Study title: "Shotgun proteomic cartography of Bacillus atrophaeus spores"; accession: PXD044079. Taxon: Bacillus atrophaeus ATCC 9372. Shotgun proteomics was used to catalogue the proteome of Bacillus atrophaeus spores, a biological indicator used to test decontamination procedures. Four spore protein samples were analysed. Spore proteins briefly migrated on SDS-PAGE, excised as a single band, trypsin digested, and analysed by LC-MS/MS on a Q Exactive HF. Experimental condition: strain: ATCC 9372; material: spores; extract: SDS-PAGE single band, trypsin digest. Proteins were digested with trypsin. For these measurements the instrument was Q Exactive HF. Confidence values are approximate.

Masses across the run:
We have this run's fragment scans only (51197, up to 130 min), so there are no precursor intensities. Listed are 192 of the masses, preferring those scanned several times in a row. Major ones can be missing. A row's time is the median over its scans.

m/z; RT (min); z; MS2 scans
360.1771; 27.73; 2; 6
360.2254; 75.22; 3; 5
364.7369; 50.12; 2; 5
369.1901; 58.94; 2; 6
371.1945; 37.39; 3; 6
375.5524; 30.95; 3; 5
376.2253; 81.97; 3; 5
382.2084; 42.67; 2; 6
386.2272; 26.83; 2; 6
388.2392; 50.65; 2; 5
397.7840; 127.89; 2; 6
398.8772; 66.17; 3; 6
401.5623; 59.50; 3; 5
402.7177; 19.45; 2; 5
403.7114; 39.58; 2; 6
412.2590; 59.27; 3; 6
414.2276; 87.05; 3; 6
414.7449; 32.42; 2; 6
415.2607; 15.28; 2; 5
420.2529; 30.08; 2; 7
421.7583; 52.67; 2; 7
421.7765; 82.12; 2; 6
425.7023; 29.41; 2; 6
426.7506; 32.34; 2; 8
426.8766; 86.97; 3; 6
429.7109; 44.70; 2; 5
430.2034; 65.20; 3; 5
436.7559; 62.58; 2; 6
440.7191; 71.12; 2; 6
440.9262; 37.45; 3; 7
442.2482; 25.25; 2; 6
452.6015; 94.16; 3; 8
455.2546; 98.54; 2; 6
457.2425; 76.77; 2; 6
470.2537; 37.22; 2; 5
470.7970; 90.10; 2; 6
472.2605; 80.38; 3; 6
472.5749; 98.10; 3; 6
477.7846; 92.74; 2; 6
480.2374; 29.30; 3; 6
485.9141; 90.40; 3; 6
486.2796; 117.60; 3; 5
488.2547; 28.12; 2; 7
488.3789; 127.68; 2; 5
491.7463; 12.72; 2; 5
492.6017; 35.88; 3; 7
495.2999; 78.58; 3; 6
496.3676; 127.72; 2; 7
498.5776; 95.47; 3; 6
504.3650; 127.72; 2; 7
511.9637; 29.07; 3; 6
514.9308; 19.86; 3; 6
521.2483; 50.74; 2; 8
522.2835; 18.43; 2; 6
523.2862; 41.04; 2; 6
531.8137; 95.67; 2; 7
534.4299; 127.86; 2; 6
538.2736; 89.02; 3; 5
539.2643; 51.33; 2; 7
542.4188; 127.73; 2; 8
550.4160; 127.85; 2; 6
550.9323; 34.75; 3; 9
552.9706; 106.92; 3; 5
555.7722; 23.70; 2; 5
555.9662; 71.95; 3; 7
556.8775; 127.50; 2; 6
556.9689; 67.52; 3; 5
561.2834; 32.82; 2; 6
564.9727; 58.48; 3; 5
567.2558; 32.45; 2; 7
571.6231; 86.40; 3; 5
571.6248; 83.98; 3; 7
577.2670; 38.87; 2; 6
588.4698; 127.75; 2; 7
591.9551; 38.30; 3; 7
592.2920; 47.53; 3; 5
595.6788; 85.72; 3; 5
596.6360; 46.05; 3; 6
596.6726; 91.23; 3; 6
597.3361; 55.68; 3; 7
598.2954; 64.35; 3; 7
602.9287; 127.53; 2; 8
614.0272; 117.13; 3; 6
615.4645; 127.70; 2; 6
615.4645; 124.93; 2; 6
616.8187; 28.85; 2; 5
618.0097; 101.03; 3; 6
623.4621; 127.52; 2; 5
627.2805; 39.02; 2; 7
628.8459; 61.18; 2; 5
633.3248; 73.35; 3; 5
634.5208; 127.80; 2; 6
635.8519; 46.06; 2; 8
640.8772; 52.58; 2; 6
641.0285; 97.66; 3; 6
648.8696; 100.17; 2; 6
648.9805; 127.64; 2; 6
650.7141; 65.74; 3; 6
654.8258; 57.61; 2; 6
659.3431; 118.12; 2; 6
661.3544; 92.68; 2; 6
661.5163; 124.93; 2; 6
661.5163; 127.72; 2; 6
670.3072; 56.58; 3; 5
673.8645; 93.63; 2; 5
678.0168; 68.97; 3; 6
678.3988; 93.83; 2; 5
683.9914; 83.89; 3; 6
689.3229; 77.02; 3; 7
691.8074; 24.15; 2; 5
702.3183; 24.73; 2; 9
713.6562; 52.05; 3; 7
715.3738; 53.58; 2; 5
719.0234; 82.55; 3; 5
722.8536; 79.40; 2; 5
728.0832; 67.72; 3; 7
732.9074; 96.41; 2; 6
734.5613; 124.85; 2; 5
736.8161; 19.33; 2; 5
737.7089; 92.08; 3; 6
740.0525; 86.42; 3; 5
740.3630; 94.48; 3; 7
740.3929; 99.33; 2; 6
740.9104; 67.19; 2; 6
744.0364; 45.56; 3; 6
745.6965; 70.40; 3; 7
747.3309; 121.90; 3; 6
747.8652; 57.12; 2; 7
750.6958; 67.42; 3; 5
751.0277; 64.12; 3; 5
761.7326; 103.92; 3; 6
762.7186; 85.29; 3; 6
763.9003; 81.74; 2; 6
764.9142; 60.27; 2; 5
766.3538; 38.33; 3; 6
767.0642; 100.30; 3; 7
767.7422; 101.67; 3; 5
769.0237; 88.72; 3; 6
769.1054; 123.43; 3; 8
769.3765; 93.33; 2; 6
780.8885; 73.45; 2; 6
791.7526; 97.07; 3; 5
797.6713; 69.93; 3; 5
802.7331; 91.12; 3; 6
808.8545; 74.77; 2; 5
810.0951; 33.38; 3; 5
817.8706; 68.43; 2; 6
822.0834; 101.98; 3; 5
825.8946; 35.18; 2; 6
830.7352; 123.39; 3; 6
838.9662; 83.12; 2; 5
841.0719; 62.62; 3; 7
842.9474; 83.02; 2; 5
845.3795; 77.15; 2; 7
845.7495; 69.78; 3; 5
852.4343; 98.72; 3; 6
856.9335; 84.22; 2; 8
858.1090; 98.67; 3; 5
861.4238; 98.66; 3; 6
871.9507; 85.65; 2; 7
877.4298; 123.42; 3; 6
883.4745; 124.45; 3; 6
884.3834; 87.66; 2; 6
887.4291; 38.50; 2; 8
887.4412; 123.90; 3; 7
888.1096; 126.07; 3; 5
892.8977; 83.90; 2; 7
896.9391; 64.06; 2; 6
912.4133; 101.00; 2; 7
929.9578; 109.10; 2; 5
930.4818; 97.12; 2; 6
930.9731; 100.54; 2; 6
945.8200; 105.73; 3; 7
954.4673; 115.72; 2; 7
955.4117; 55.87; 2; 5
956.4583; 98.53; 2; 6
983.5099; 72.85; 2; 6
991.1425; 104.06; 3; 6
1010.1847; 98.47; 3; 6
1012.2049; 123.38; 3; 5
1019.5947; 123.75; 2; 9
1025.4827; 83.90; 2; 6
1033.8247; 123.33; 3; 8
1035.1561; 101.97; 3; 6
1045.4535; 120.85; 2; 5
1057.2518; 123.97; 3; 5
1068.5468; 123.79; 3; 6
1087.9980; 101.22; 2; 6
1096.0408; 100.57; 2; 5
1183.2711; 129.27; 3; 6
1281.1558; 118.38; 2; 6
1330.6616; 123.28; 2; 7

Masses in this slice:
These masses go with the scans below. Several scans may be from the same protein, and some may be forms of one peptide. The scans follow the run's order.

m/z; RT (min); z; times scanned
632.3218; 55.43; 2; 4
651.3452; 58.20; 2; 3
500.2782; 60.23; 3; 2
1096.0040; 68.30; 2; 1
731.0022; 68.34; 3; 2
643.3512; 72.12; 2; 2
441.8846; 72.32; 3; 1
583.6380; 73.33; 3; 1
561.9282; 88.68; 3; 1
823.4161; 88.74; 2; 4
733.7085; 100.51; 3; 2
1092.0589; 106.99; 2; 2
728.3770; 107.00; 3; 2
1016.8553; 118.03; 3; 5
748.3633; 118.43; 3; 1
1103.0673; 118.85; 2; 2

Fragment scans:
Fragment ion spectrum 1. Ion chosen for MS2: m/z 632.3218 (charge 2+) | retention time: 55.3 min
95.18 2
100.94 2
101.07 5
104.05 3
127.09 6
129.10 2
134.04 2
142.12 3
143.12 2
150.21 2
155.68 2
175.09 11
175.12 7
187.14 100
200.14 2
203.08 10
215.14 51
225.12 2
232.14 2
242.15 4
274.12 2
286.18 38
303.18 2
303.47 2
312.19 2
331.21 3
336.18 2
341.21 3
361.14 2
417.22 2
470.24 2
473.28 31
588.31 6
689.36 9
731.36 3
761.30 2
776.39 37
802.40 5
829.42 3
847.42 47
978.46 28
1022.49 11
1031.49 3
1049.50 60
Labelled peaks: 101.07 imm Q, 104.05 imm M, 175.09 internal AM-CO, 175.12 y1, 187.14 a2, 203.08 internal AM, 215.14 b2, 242.15 internal IQ, 274.12 internal AMA, 286.18 b3, 303.18 y2, 336.18 y6-H2O²⁺, 417.22 b4, 470.24 b5-H2O, 473.28 y4, 588.31 y5, 689.36 y6, 776.39 y7, 829.42 y8-H2O, 847.42 y8, 978.46 y9, 1031.49 y10-H2O, 1049.50 y10
ID: TIAMASTDGIQR (0.99)
Protein: ATP synthase subunit beta (atpD, A0ABM5M1Y4)

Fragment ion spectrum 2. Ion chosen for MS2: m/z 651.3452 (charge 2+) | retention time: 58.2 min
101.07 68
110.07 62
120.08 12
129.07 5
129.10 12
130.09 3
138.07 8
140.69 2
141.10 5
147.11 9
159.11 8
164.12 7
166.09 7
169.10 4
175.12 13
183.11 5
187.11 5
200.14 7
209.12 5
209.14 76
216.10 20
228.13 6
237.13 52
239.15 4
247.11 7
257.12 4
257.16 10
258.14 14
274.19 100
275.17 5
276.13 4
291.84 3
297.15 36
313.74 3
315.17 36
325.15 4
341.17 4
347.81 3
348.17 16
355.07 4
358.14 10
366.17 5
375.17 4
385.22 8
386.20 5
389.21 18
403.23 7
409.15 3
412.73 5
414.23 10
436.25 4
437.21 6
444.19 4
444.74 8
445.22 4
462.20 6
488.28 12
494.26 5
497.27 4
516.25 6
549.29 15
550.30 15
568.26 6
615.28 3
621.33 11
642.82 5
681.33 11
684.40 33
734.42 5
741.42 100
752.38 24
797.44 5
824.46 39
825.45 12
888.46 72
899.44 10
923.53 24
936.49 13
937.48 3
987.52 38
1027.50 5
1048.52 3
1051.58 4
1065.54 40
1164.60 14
Labelled peaks: 101.07 imm Q, 159.11 a2, 169.10 b2-H2O, 175.12 y1, 187.11 b2, 200.14 internal QV-CO, 216.10 internal SQ, 228.13 internal QV, 247.11 internal VM[Oxidation], 257.16 y2-NH3, 274.19 y2, 297.15 b3-H2O, 315.17 b3, 375.17 internal QVM[Oxidation], 389.21 y3, 412.73 y8-CH4SO²⁺, 414.23 b4, 444.74 y8²⁺, 462.20 internal SQVM[Oxidation], 488.28 y4, 494.26 y9²⁺, 549.29 y10-H2O²⁺, 684.40 y6, 741.42 y7, 824.46 y8-CH4SO, 888.46 y8, 923.53 y9-CH4SO, 987.52 y9, 1051.58 y10-CH4SO
ID: VSQVM[Oxidation]GPVVDVR (0.99)
Protein: ATP synthase subunit beta (atpD, A0ABM5M1Y4)

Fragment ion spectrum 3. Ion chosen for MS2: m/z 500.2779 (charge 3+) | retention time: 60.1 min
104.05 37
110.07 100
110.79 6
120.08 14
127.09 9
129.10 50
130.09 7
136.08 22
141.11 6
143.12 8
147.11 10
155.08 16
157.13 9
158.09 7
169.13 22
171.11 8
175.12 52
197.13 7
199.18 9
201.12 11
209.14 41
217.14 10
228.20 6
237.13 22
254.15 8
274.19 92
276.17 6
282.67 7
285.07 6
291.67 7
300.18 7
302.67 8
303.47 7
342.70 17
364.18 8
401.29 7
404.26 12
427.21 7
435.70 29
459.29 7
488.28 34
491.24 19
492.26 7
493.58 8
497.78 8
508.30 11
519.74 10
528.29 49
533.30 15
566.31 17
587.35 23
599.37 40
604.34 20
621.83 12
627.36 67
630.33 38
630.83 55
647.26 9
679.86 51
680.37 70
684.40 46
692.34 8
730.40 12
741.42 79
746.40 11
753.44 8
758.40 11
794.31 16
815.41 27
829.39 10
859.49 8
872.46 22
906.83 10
Relative to scan 2, the neutral mass is about 197.14 Da heavier. Recurring here: that scan's y1, y2, y4, y6 and y7.
Labelled peaks: 104.05 imm M, 158.09 y1-NH3, 175.12 y1, 254.15 internal GPV, 274.19 y2, 342.70 y6²⁺, 488.28 y4, 528.29 b5, 587.35 y5, 599.37 a6, 627.36 b6, 684.40 y6, 730.40 a7, 741.42 y7, 758.40 b7, 815.41 b8, 872.46 y8
ID: GRVSQVMGPVVDVR (0.99)
Protein: ATP synthase subunit beta (atpD, A0ABM5M1Y4)

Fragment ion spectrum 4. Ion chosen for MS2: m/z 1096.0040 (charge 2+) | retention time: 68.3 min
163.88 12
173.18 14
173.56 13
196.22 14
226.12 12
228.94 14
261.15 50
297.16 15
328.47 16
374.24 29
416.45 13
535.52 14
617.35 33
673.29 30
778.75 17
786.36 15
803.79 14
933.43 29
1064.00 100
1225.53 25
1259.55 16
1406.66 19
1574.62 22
Labelled peaks: 261.15 y2, 374.24 y3, 617.35 y6, 673.29 b6, 786.36 b7, 933.43 b8, 1064.00 precursor-CH4SO²⁺, 1225.53 b10, 1574.62 b13
ID: TREGNDLFYEM[Oxidation]SDSGVINK (0.90)
Protein: ATP synthase subunit beta (atpD, A0ABM5M1Y4)

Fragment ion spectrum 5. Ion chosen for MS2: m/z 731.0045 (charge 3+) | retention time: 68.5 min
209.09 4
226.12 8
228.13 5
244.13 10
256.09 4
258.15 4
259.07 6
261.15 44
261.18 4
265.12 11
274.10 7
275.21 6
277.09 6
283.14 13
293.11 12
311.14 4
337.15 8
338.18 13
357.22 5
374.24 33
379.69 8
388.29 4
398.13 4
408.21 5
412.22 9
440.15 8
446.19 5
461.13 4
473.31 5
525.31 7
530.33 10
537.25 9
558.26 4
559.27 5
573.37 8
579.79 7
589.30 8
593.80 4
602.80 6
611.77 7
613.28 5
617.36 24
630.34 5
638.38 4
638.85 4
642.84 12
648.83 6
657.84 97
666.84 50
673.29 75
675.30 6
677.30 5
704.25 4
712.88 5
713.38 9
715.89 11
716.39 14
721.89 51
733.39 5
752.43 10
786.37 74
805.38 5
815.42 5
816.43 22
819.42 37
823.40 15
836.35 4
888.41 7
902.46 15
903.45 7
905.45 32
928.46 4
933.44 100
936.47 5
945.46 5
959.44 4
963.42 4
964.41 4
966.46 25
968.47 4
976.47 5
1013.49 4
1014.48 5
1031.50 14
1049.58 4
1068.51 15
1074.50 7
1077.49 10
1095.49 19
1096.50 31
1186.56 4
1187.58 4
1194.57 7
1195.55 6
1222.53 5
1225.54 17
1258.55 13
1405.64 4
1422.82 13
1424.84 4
The same neutral mass as scan 4, in a different charge state and at about the same time. Shared peaks include scan 4's b6, b7, b8, b10, y2, y3 and y6.
Labelled peaks: 228.13 internal IN, 244.13 y2-NH3, 258.15 b2, 259.07 internal EM[Oxidation]-H2O, 261.15 y2, 265.12 internal YE-CO, 277.09 internal EM[Oxidation], 283.14 internal FY-CO, 293.11 internal YE, 311.14 internal FY, 337.15 b6²⁺, 357.22 y3-NH3, 374.24 y3, 440.15 internal YEM[Oxidation], 473.31 y4, 530.33 y5, 558.26 b5, 613.28 b10²⁺, 617.36 y6, 673.29 b6, 786.37 b7, 819.42 y8, 902.46 y9-CH4SO, 905.45 a8, 933.44 b8, 966.46 y9, 1031.50 y10-CH4SO, 1068.51 a9, 1077.49 y10-H2O, 1095.49 y10, 1096.50 b9, 1225.54 b10, 1258.55 y11, 1405.64 y12
ID: TREGNDLFYEM[Oxidation]SDSGVINK (0.99)
Protein: ATP synthase subunit beta (atpD, A0ABM5M1Y4)

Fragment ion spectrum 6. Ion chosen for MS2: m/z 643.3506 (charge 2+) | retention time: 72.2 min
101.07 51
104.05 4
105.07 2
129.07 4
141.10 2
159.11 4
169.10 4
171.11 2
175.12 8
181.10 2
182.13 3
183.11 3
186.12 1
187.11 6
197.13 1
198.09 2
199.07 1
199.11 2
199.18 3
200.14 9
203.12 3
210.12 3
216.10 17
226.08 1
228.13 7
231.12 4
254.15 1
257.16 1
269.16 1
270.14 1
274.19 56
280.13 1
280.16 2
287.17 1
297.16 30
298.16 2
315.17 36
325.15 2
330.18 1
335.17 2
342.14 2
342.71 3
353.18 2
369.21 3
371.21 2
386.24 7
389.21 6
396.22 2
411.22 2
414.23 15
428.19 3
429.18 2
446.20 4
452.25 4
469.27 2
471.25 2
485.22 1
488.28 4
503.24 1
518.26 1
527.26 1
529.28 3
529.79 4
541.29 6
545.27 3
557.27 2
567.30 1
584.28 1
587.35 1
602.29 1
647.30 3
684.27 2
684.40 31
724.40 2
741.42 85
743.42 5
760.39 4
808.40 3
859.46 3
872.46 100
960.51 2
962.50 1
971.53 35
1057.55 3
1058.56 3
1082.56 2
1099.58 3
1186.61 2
Compared with scan 2, the neutral mass is about 15.99 Da lighter. Shared peaks include that scan's b3, b4, y1, y2, y3, y4, y6 and y7. Shifted by that mass: that scan's y8 to 872.46, y9 to 971.53.
Labelled peaks: 101.07 imm Q, 104.05 imm M, 159.11 a2, 169.10 b2-H2O, 175.12 y1, 187.11 b2, 197.13 internal PV, 198.09 internal SQ-H2O, 200.14 internal QV-CO, 203.12 internal VM-CO, 216.10 internal SQ, 228.13 internal QV, 231.12 internal VM, 254.15 internal GPV, 257.16 y2-NH3, 274.19 y2, 287.17 a3, 297.16 b3-H2O, 315.17 b3, 342.71 y6²⁺, 371.21 y7²⁺, 386.24 a4, 389.21 y3, 396.22 b4-H2O, 414.23 b4, 446.20 internal SQVM, 471.25 y4-NH3, 488.28 y4, 527.26 b5-H2O, 541.29 y10-H2O²⁺, 545.27 b5, 584.28 b6-H2O, 587.35 y5, 602.29 b6, 684.40 y6, 724.40 y7-NH3, 741.42 y7, 872.46 y8, 971.53 y9, 1082.56 y10-NH3, 1099.58 y10, 1186.61 y11
ID: VSQVMGPVVDVR (0.99)
Protein: ATP synthase subunit beta (atpD, A0ABM5M1Y4)

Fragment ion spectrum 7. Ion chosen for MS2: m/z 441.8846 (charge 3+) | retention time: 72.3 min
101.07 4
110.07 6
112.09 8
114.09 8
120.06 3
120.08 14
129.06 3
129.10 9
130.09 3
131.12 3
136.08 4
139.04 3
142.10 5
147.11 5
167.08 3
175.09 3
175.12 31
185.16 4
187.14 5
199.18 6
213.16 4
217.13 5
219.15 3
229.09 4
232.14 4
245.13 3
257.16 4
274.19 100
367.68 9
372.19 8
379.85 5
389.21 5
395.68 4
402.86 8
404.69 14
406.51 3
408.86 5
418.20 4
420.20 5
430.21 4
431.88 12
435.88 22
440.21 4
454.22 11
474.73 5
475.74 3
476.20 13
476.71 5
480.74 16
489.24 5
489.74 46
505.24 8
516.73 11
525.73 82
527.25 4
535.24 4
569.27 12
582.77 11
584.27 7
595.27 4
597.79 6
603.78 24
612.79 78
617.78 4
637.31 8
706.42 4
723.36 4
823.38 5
Labelled peaks: none
ID: unknown

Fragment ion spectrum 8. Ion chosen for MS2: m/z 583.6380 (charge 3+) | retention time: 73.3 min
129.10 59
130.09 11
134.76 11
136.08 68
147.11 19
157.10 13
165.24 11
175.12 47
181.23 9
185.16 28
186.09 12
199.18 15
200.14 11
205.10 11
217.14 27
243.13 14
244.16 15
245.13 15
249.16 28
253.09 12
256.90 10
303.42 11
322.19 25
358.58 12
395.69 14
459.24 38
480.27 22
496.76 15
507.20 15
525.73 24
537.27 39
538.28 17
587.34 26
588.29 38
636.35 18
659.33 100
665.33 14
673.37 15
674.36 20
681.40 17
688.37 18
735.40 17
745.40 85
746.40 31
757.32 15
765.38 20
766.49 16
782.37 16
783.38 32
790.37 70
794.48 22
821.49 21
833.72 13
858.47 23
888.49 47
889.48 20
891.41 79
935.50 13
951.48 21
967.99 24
Labelled peaks: 175.12 y1, 322.19 y2, 395.69 y6²⁺, 459.24 y3, 480.27 b9²⁺, 537.27 b10-NH3²⁺, 587.34 b5, 588.29 y4, 659.33 y5, 665.33 y12-NH3²⁺, 681.40 b7-CH4SO, 688.37 b6, 745.40 b7, 790.37 y6, 794.48 b8-CH4SO, 858.47 b8, 891.41 y7
ID: M[Oxidation]RVALTGLTMAEHFR (0.99)
Protein: ATP synthase subunit beta (atpD, A0ABM5M1Y4)

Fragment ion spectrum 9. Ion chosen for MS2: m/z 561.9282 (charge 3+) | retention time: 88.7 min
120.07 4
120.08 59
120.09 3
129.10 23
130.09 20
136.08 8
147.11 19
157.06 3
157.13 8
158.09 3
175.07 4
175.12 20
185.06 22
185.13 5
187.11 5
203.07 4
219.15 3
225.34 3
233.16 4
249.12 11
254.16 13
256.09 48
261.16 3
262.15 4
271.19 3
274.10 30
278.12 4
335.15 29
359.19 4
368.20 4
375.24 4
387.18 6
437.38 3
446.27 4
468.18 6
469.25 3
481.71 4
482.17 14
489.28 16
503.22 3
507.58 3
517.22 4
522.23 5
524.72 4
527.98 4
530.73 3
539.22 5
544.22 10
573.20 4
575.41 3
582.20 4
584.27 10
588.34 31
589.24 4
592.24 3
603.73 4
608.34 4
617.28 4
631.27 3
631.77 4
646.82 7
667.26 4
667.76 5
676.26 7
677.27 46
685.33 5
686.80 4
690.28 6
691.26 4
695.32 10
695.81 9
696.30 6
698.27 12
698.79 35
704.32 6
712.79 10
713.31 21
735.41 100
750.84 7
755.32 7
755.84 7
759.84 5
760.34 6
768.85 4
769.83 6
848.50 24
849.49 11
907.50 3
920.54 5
Labelled peaks: 120.08 imm F, 129.10 y1-H2O, 130.09 y1-NH3, 136.08 imm Y, 147.11 y1, 249.12 a2, 482.17 b8²⁺, 608.34 y5, 646.82 y11²⁺, 677.27 b11²⁺, 695.32 y12-H2O²⁺, 695.81 y12-NH3²⁺, 704.32 y12²⁺, 712.79 b12²⁺, 759.84 y13-H2O²⁺, 760.34 y13-H2O²⁺ 13C, 768.85 y13²⁺
ID: FEDGHLPEIYNAIK with a calcium ion in place of two protons (+37.947 Da); the site is not settled (0.90)
Protein: ATP synthase subunit beta (atpD, A0ABM5M1Y4)

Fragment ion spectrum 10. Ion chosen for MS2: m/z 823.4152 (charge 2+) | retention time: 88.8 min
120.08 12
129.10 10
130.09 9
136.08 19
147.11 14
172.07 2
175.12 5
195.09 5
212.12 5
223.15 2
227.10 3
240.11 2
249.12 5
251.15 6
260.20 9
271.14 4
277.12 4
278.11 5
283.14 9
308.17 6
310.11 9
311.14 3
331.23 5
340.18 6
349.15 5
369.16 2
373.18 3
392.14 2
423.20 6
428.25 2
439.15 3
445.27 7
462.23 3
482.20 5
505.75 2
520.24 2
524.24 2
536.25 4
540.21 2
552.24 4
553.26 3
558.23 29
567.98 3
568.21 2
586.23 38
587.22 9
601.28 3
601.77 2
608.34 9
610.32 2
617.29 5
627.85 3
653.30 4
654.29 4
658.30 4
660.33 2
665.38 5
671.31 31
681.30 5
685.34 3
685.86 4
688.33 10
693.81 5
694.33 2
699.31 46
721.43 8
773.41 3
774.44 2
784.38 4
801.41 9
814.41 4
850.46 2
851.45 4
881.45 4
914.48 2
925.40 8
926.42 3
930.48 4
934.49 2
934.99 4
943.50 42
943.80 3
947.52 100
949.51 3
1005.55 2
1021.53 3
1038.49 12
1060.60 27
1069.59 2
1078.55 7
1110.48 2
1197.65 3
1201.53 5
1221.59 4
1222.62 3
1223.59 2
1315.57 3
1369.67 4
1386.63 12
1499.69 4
Against scan 9, the neutral mass is about 37.95 Da lighter. The peaks in common include scan 9's y1 and y5. Moved by the same mass, divided by the ion's charge: scan 9's b11²⁺ to 658.30, b12²⁺ to 693.81, y11²⁺ to 627.85.
Labelled peaks: 120.08 imm F, 129.10 y1-H2O, 130.09 y1-NH3, 136.08 imm Y, 147.11 y1, 195.09 internal GH, 223.15 internal HL-CO, 227.10 internal PE, 249.12 a2, 251.15 internal HL, 260.20 y2, 277.12 b2, 278.11 internal YN, 308.17 internal GHL, 310.11 internal DGH, 331.23 y3, 340.18 internal LPE, 349.15 internal YNA, 392.14 b3, 423.20 internal DGHL, 428.25 y4-NH3, 439.15 internal EDGH, 445.27 y4, 462.23 internal IYNA, 520.24 internal EIYN, 558.23 a5, 568.21 b5-H2O, 586.23 b5, 601.28 b10²⁺, 608.34 y5, 617.29 internal PEIYN, 627.85 y11²⁺, 658.30 b11²⁺, 671.31 a6, 681.30 b6-H2O, 688.33 internal PEIYNA, 693.81 b12²⁺, 699.31 b6, 721.43 y6, 814.41 precursor-H2O²⁺, 850.46 y7, 925.40 b8, 930.48 y8-NH3, 947.52 y8, 1038.49 b9, 1060.60 y9, 1197.65 y10, 1201.53 b10, 1315.57 b11, 1386.63 b12, 1499.69 b13
ID: FEDGHLPEIYNAIK (0.99)
Protein: ATP synthase subunit beta (atpD, A0ABM5M1Y4)

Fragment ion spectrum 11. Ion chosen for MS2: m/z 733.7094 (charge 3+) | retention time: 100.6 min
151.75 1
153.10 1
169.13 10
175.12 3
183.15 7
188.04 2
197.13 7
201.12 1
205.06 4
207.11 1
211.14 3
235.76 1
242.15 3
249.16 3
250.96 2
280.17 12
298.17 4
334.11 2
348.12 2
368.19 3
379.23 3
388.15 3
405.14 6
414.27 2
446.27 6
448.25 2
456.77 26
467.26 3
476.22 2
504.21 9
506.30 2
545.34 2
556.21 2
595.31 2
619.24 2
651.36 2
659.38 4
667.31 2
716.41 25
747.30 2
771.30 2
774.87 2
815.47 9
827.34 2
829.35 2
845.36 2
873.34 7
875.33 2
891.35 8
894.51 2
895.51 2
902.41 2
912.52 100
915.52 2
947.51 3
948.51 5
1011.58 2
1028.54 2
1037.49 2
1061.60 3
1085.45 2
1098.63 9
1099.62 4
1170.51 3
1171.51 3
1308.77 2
Labelled peaks: 169.13 internal VP-CO, 175.12 y1, 183.15 internal PI-CO, 197.13 internal VP, 201.12 internal IS, 205.06 b2, 211.14 internal PI, 280.17 internal SPI-H2O, 298.17 internal SPI, 334.11 b3, 348.12 internal M[Oxidation]EA, 368.19 internal PVGN, 405.14 b4, 446.27 y4, 448.25 y9-NH3²⁺, 456.77 y9²⁺, 467.26 internal PVGNV, 476.22 a5, 504.21 b5, 506.30 y10²⁺, 545.34 y5, 619.24 b6, 659.38 y6, 716.41 y7, 747.30 b7, 815.47 y8, 873.34 b9-H2O, 891.35 b9, 894.51 y9-H2O, 895.51 y9-NH3, 912.52 y9, 1011.58 y10, 1037.49 b11-CH4SO, 1098.63 y11, 1170.51 b12-H2O, 1171.51 b12-NH3, 1308.77 y13
ID: GM[Oxidation]EAVDQGSPISVPVGNVTLGR (0.99)
Protein: ATP synthase subunit beta (atpD, A0ABM5M1Y4)

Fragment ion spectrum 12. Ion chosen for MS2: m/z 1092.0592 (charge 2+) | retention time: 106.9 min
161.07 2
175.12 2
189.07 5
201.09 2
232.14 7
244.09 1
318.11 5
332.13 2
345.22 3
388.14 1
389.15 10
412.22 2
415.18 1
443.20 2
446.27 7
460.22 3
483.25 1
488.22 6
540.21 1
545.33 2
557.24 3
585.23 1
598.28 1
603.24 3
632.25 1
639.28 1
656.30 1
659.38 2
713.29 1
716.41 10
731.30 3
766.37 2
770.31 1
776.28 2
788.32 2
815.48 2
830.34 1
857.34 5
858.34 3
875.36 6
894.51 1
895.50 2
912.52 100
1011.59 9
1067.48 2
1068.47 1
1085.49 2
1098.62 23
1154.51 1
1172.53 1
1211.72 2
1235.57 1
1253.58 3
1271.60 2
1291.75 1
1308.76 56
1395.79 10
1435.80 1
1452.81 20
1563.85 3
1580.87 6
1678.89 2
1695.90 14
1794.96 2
Against scan 11, this peptide measures about 16.00 Da lighter. Recurring here: scan 11's y4, y5, y6, y7, y9, y10, y11 and y13. Moved by the same mass: scan 11's b3 to 318.11, b4 to 389.15, b5 to 488.22, b6 to 603.24, b7 to 731.30.
Labelled peaks: 161.07 a2, 175.12 y1, 189.07 b2, 201.09 internal EA, 232.14 y2, 244.09 internal DQ, 318.11 b3, 332.13 internal MEA, 345.22 y3, 388.14 internal DQGS, 389.15 b4, 415.18 internal EAVD, 446.27 y4, 460.22 a5, 488.22 b5, 545.33 y5, 585.23 b6-H2O, 603.24 b6, 659.38 y6, 713.29 b7-H2O, 716.41 y7, 731.30 b7, 770.31 b8-H2O, 788.32 b8, 857.34 b9-H2O, 875.36 b9, 894.51 y9-H2O, 895.50 y9-NH3, 912.52 y9, 1011.59 y10, 1067.48 b11-H2O, 1068.47 b11-NH3, 1085.49 b11, 1098.62 y11, 1154.51 b12-H2O, 1211.72 y12, 1253.58 b13-H2O, 1271.60 b13, 1291.75 y13-NH3, 1308.76 y13, 1395.79 y14, 1435.80 y15-NH3, 1452.81 y15, 1563.85 y16-NH3, 1580.87 y16, 1695.90 y17, 1794.96 y18
ID: GMEAVDQGSPISVPVGNVTLGR (0.99)
Protein: ATP synthase subunit beta (atpD, A0ABM5M1Y4)

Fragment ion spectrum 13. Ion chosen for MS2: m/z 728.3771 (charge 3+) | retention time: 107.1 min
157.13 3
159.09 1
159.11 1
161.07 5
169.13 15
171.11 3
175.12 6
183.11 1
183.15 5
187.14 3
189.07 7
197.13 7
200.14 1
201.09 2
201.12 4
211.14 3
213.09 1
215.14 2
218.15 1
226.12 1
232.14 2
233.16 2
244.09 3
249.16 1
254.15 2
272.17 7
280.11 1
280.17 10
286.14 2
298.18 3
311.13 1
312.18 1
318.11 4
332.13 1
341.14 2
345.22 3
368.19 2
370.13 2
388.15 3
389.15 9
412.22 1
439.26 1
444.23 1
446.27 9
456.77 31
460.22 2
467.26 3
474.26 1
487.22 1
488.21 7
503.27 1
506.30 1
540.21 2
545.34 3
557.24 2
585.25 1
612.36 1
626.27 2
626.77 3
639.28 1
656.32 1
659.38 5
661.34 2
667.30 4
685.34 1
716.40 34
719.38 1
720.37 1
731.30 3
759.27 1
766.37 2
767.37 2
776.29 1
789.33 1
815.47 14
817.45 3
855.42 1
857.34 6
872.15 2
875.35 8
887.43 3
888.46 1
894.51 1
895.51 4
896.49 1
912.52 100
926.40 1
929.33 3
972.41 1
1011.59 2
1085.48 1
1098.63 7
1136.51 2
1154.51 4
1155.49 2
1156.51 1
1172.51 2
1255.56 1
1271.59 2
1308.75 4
The same neutral mass as scan 12, at another charge and at about the same time. The peaks in common include scan 12's y4, y5, y6, y7, y9, y10, y11 and y13.
Labelled peaks: 161.07 a2, 169.13 internal VP-CO, 171.11 internal AV, 175.12 y1, 183.11 internal IS-H2O, 183.15 internal PI-CO, 187.14 internal TL-CO, 189.07 b2, 197.13 internal VP, 201.09 internal EA, 201.12 internal IS, 211.14 internal PI, 215.14 internal TL, 232.14 y2, 244.09 internal DQ, 254.15 internal PVG, 280.17 internal SPI-H2O, 286.14 internal AVD, 298.18 internal SPI, 318.11 b3, 332.13 internal MEA, 345.22 y3, 368.19 internal PVGN, 388.15 internal DQGS, 389.15 b4, 446.27 y4, 456.77 y9²⁺, 460.22 a5, 467.26 internal PVGNV, 488.21 b5, 506.30 y10²⁺, 545.34 y5, 659.38 y6, 716.40 y7, 731.30 b7, 815.47 y8, 857.34 b9-H2O, 875.35 b9, 894.51 y9-H2O, 895.51 y9-NH3, 912.52 y9, 972.41 b10, 1011.59 y10, 1085.48 b11, 1098.63 y11, 1154.51 b12-H2O, 1155.49 b12-NH3, 1172.51 b12, 1271.59 b13, 1308.75 y13
ID: GMEAVDQGSPISVPVGNVTLGR (0.99)
Protein: ATP synthase subunit beta (atpD, A0ABM5M1Y4)

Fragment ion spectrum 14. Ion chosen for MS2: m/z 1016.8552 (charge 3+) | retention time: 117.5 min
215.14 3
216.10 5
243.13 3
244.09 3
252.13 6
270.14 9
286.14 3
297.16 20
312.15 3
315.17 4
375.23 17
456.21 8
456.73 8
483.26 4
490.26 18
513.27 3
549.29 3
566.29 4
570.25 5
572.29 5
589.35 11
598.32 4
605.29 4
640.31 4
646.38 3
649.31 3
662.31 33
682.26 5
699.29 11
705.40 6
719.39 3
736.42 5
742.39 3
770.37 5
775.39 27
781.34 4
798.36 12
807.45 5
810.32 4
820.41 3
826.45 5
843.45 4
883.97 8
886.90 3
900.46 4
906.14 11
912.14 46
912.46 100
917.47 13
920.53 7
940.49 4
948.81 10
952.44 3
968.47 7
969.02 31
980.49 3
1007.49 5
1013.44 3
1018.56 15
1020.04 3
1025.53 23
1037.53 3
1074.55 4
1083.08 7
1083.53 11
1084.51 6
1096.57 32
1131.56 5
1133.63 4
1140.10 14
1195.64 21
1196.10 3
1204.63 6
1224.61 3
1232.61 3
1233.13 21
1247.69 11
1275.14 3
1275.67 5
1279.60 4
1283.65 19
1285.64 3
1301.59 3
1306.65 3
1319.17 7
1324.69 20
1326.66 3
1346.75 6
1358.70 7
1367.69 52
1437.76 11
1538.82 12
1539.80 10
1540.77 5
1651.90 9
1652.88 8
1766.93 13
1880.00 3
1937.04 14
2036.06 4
Labelled peaks: 215.14 internal LT, 216.10 internal SQ, 243.13 internal LE, 244.09 internal EN, 252.13 internal PAT-H2O, 270.14 internal PAT, 286.14 internal EVG, 297.16 b3-H2O, 315.17 b3, 375.23 y3, 456.21 internal PATGE, 456.73 y8²⁺, 483.26 b5, 490.26 y4, 513.27 y9²⁺, 566.29 b6-H2O, 570.25 internal PATGEN, 598.32 y11²⁺, 605.29 y5, 662.31 y6, 719.39 y13²⁺, 770.37 b8, 775.39 y7, 826.45 y15²⁺, 883.97 y16²⁺, 912.14 y26³⁺, 912.46 y8, 940.49 y17²⁺, 969.02 y18²⁺, 1013.44 b10, 1018.56 y19²⁺, 1025.53 y9, 1074.55 y20-NH3²⁺, 1083.08 y20²⁺, 1096.57 y10, 1131.56 y21-NH3²⁺, 1140.10 y21²⁺, 1195.64 y11, 1196.10 y22-NH3²⁺, 1204.63 y22²⁺, 1224.61 y23-NH3²⁺, 1233.13 y23²⁺, 1275.14 y24-NH3²⁺, 1283.65 y24²⁺, 1319.17 y25²⁺, 1324.69 y12, 1358.70 y26-H2O²⁺, 1367.69 y26²⁺, 1437.76 y13, 1538.82 y14, 1651.90 y15, 1766.93 y16, 1880.00 y17, 1937.04 y18
ID: VSQPATGENEVGIDLTLEVALHLGDDTVR (0.99)
Protein: ATP synthase subunit beta (atpD, A0ABM5M1Y4)

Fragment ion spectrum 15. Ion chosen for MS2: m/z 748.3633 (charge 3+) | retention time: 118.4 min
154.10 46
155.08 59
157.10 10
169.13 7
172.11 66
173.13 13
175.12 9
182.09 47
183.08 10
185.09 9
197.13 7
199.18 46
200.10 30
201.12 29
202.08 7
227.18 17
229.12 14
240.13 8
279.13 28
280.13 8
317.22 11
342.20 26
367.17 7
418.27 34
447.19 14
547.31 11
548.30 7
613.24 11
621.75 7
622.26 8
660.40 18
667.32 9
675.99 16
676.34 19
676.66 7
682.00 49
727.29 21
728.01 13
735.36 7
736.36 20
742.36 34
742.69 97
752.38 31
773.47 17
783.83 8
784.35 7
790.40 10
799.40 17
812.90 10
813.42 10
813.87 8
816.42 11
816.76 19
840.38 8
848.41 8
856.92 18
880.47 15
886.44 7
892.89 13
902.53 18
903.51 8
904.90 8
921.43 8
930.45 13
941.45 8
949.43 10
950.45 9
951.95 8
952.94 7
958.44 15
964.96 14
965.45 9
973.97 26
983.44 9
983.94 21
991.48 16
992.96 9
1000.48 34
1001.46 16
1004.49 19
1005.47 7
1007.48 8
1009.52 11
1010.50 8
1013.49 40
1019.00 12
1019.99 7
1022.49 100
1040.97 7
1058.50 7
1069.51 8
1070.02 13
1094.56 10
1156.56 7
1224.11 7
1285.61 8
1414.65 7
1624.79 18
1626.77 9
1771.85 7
Labelled peaks: 172.11 a2, 182.09 b2-H2O, 183.08 b2-NH3, 200.10 b2, 201.12 y4-NH3²⁺, 280.13 b3-NH3, 317.22 y3, 342.20 internal VEI, 418.27 y4, 547.31 y5, 660.40 y6, 682.00 y18³⁺, 742.36 precursor-H2O³⁺, 742.69 precursor-NH3³⁺, 773.47 y7, 848.41 y15-NH3²⁺, 856.92 y15²⁺, 902.53 y8, 930.45 y16²⁺, 964.96 y17-H2O²⁺, 965.45 y17-NH3²⁺, 973.97 y17²⁺, 1013.49 y18-H2O²⁺, 1022.49 y18²⁺
ID: QAPSFDQLSTEVEILETGIK with a calcium ion in place of two protons (+37.947 Da); the site is not settled (0.90)
Protein: ATP synthase subunit beta (atpD, A0ABM5M1Y4)

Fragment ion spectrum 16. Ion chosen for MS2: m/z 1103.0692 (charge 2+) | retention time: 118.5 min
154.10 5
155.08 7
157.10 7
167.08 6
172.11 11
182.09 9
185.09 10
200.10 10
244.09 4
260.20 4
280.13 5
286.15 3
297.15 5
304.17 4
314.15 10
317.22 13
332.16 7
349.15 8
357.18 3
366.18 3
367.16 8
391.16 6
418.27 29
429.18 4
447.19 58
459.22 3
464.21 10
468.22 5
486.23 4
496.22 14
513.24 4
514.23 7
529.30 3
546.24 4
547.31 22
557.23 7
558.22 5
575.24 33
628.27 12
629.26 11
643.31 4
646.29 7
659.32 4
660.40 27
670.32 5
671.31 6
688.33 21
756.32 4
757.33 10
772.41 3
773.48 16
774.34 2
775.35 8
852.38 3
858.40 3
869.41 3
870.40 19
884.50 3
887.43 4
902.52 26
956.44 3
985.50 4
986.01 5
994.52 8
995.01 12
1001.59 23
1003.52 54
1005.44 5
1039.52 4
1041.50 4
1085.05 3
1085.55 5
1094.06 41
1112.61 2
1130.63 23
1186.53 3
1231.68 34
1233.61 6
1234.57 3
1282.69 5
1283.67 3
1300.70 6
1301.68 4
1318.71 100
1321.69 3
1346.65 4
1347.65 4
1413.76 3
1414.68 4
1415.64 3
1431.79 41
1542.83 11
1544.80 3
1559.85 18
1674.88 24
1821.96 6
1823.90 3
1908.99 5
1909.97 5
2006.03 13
Compared with scan 15, the neutral mass is about 37.94 Da lighter. Recurring here: that scan's b2, y3, y4, y5, y7 and y8. Moved by the same mass, divided by the ion's charge: scan 15's y18²⁺ to 1003.52.
Labelled peaks: 157.10 internal PS-CO, 167.08 internal PS-H2O, 172.11 a2, 182.09 b2-H2O, 185.09 internal PS, 200.10 b2, 244.09 internal DQ, 260.20 y2, 280.13 b3-NH3, 297.15 b3, 314.15 internal PSF-H2O, 317.22 y3, 332.16 internal PSF, 357.18 internal DQL, 366.18 b4-H2O, 367.16 b4-NH3, 391.16 internal FDQ, 418.27 y4, 447.19 internal PSFD, 513.24 b5-H2O, 514.23 b5-NH3, 529.30 y5-H2O, 547.31 y5, 575.24 internal PSFDQ, 628.27 b6-H2O, 629.26 b6-NH3, 646.29 b6, 688.33 internal PSFDQL, 756.32 b7-H2O, 773.48 y7, 774.34 b7, 869.41 b8-H2O, 870.40 b8-NH3, 887.43 b8, 902.52 y8, 956.44 b9-H2O, 994.52 y18-H2O²⁺, 995.01 y18-NH3²⁺, 1001.59 y9, 1003.52 y18²⁺, 1094.06 precursor-H2O²⁺, 1130.63 y10, 1186.53 b11-H2O, 1231.68 y11, 1300.70 y12-H2O, 1301.68 y12-NH3, 1318.71 y12, 1415.64 b13-NH3, 1431.79 y13, 1542.83 y14-NH3, 1559.85 y14, 1674.88 y15, 1908.99 y17, 2006.03 y18
ID: QAPSFDQLSTEVEILETGIK (0.99)
Protein: ATP synthase subunit beta (atpD, A0ABM5M1Y4)

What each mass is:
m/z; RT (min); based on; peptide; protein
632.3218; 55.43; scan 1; TIAMASTDGIQR; atpD
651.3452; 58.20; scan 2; VSQVM[Oxidation]GPVVDVR; atpD
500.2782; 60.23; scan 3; GRVSQVMGPVVDVR; atpD
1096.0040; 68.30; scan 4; TREGNDLFYEM[Oxidation]SDSGVINK; atpD
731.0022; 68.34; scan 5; TREGNDLFYEM[Oxidation]SDSGVINK; atpD
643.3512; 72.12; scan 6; VSQVMGPVVDVR; atpD
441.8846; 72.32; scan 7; not assigned; -
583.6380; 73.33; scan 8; M[Oxidation]RVALTGLTMAEHFR; atpD
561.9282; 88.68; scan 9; FEDGHLPEIYNAIK + a calcium ion in place of two protons (+37.947 Da) (site open); atpD
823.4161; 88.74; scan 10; FEDGHLPEIYNAIK; atpD
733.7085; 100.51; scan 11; GM[Oxidation]EAVDQGSPISVPVGNVTLGR; atpD
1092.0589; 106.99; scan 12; GMEAVDQGSPISVPVGNVTLGR; atpD
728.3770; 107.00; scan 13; GMEAVDQGSPISVPVGNVTLGR; atpD
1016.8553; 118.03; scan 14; VSQPATGENEVGIDLTLEVALHLGDDTVR; atpD
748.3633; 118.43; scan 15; QAPSFDQLSTEVEILETGIK with a calcium ion in place of two protons (+37.947 Da) (unlocalised); atpD
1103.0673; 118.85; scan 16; QAPSFDQLSTEVEILETGIK; atpD

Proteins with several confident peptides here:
- Scans 1, 2, 3, 4, 5, 6, 8, 9, 10, 11, 12, 13, 14, 15 and 16: 9 peptides of ATP synthase subunit beta (atpD, A0ABM5M1Y4). These scans cover residues 4-94, 121-140, 192-210 and 226-240 of its 473 residues.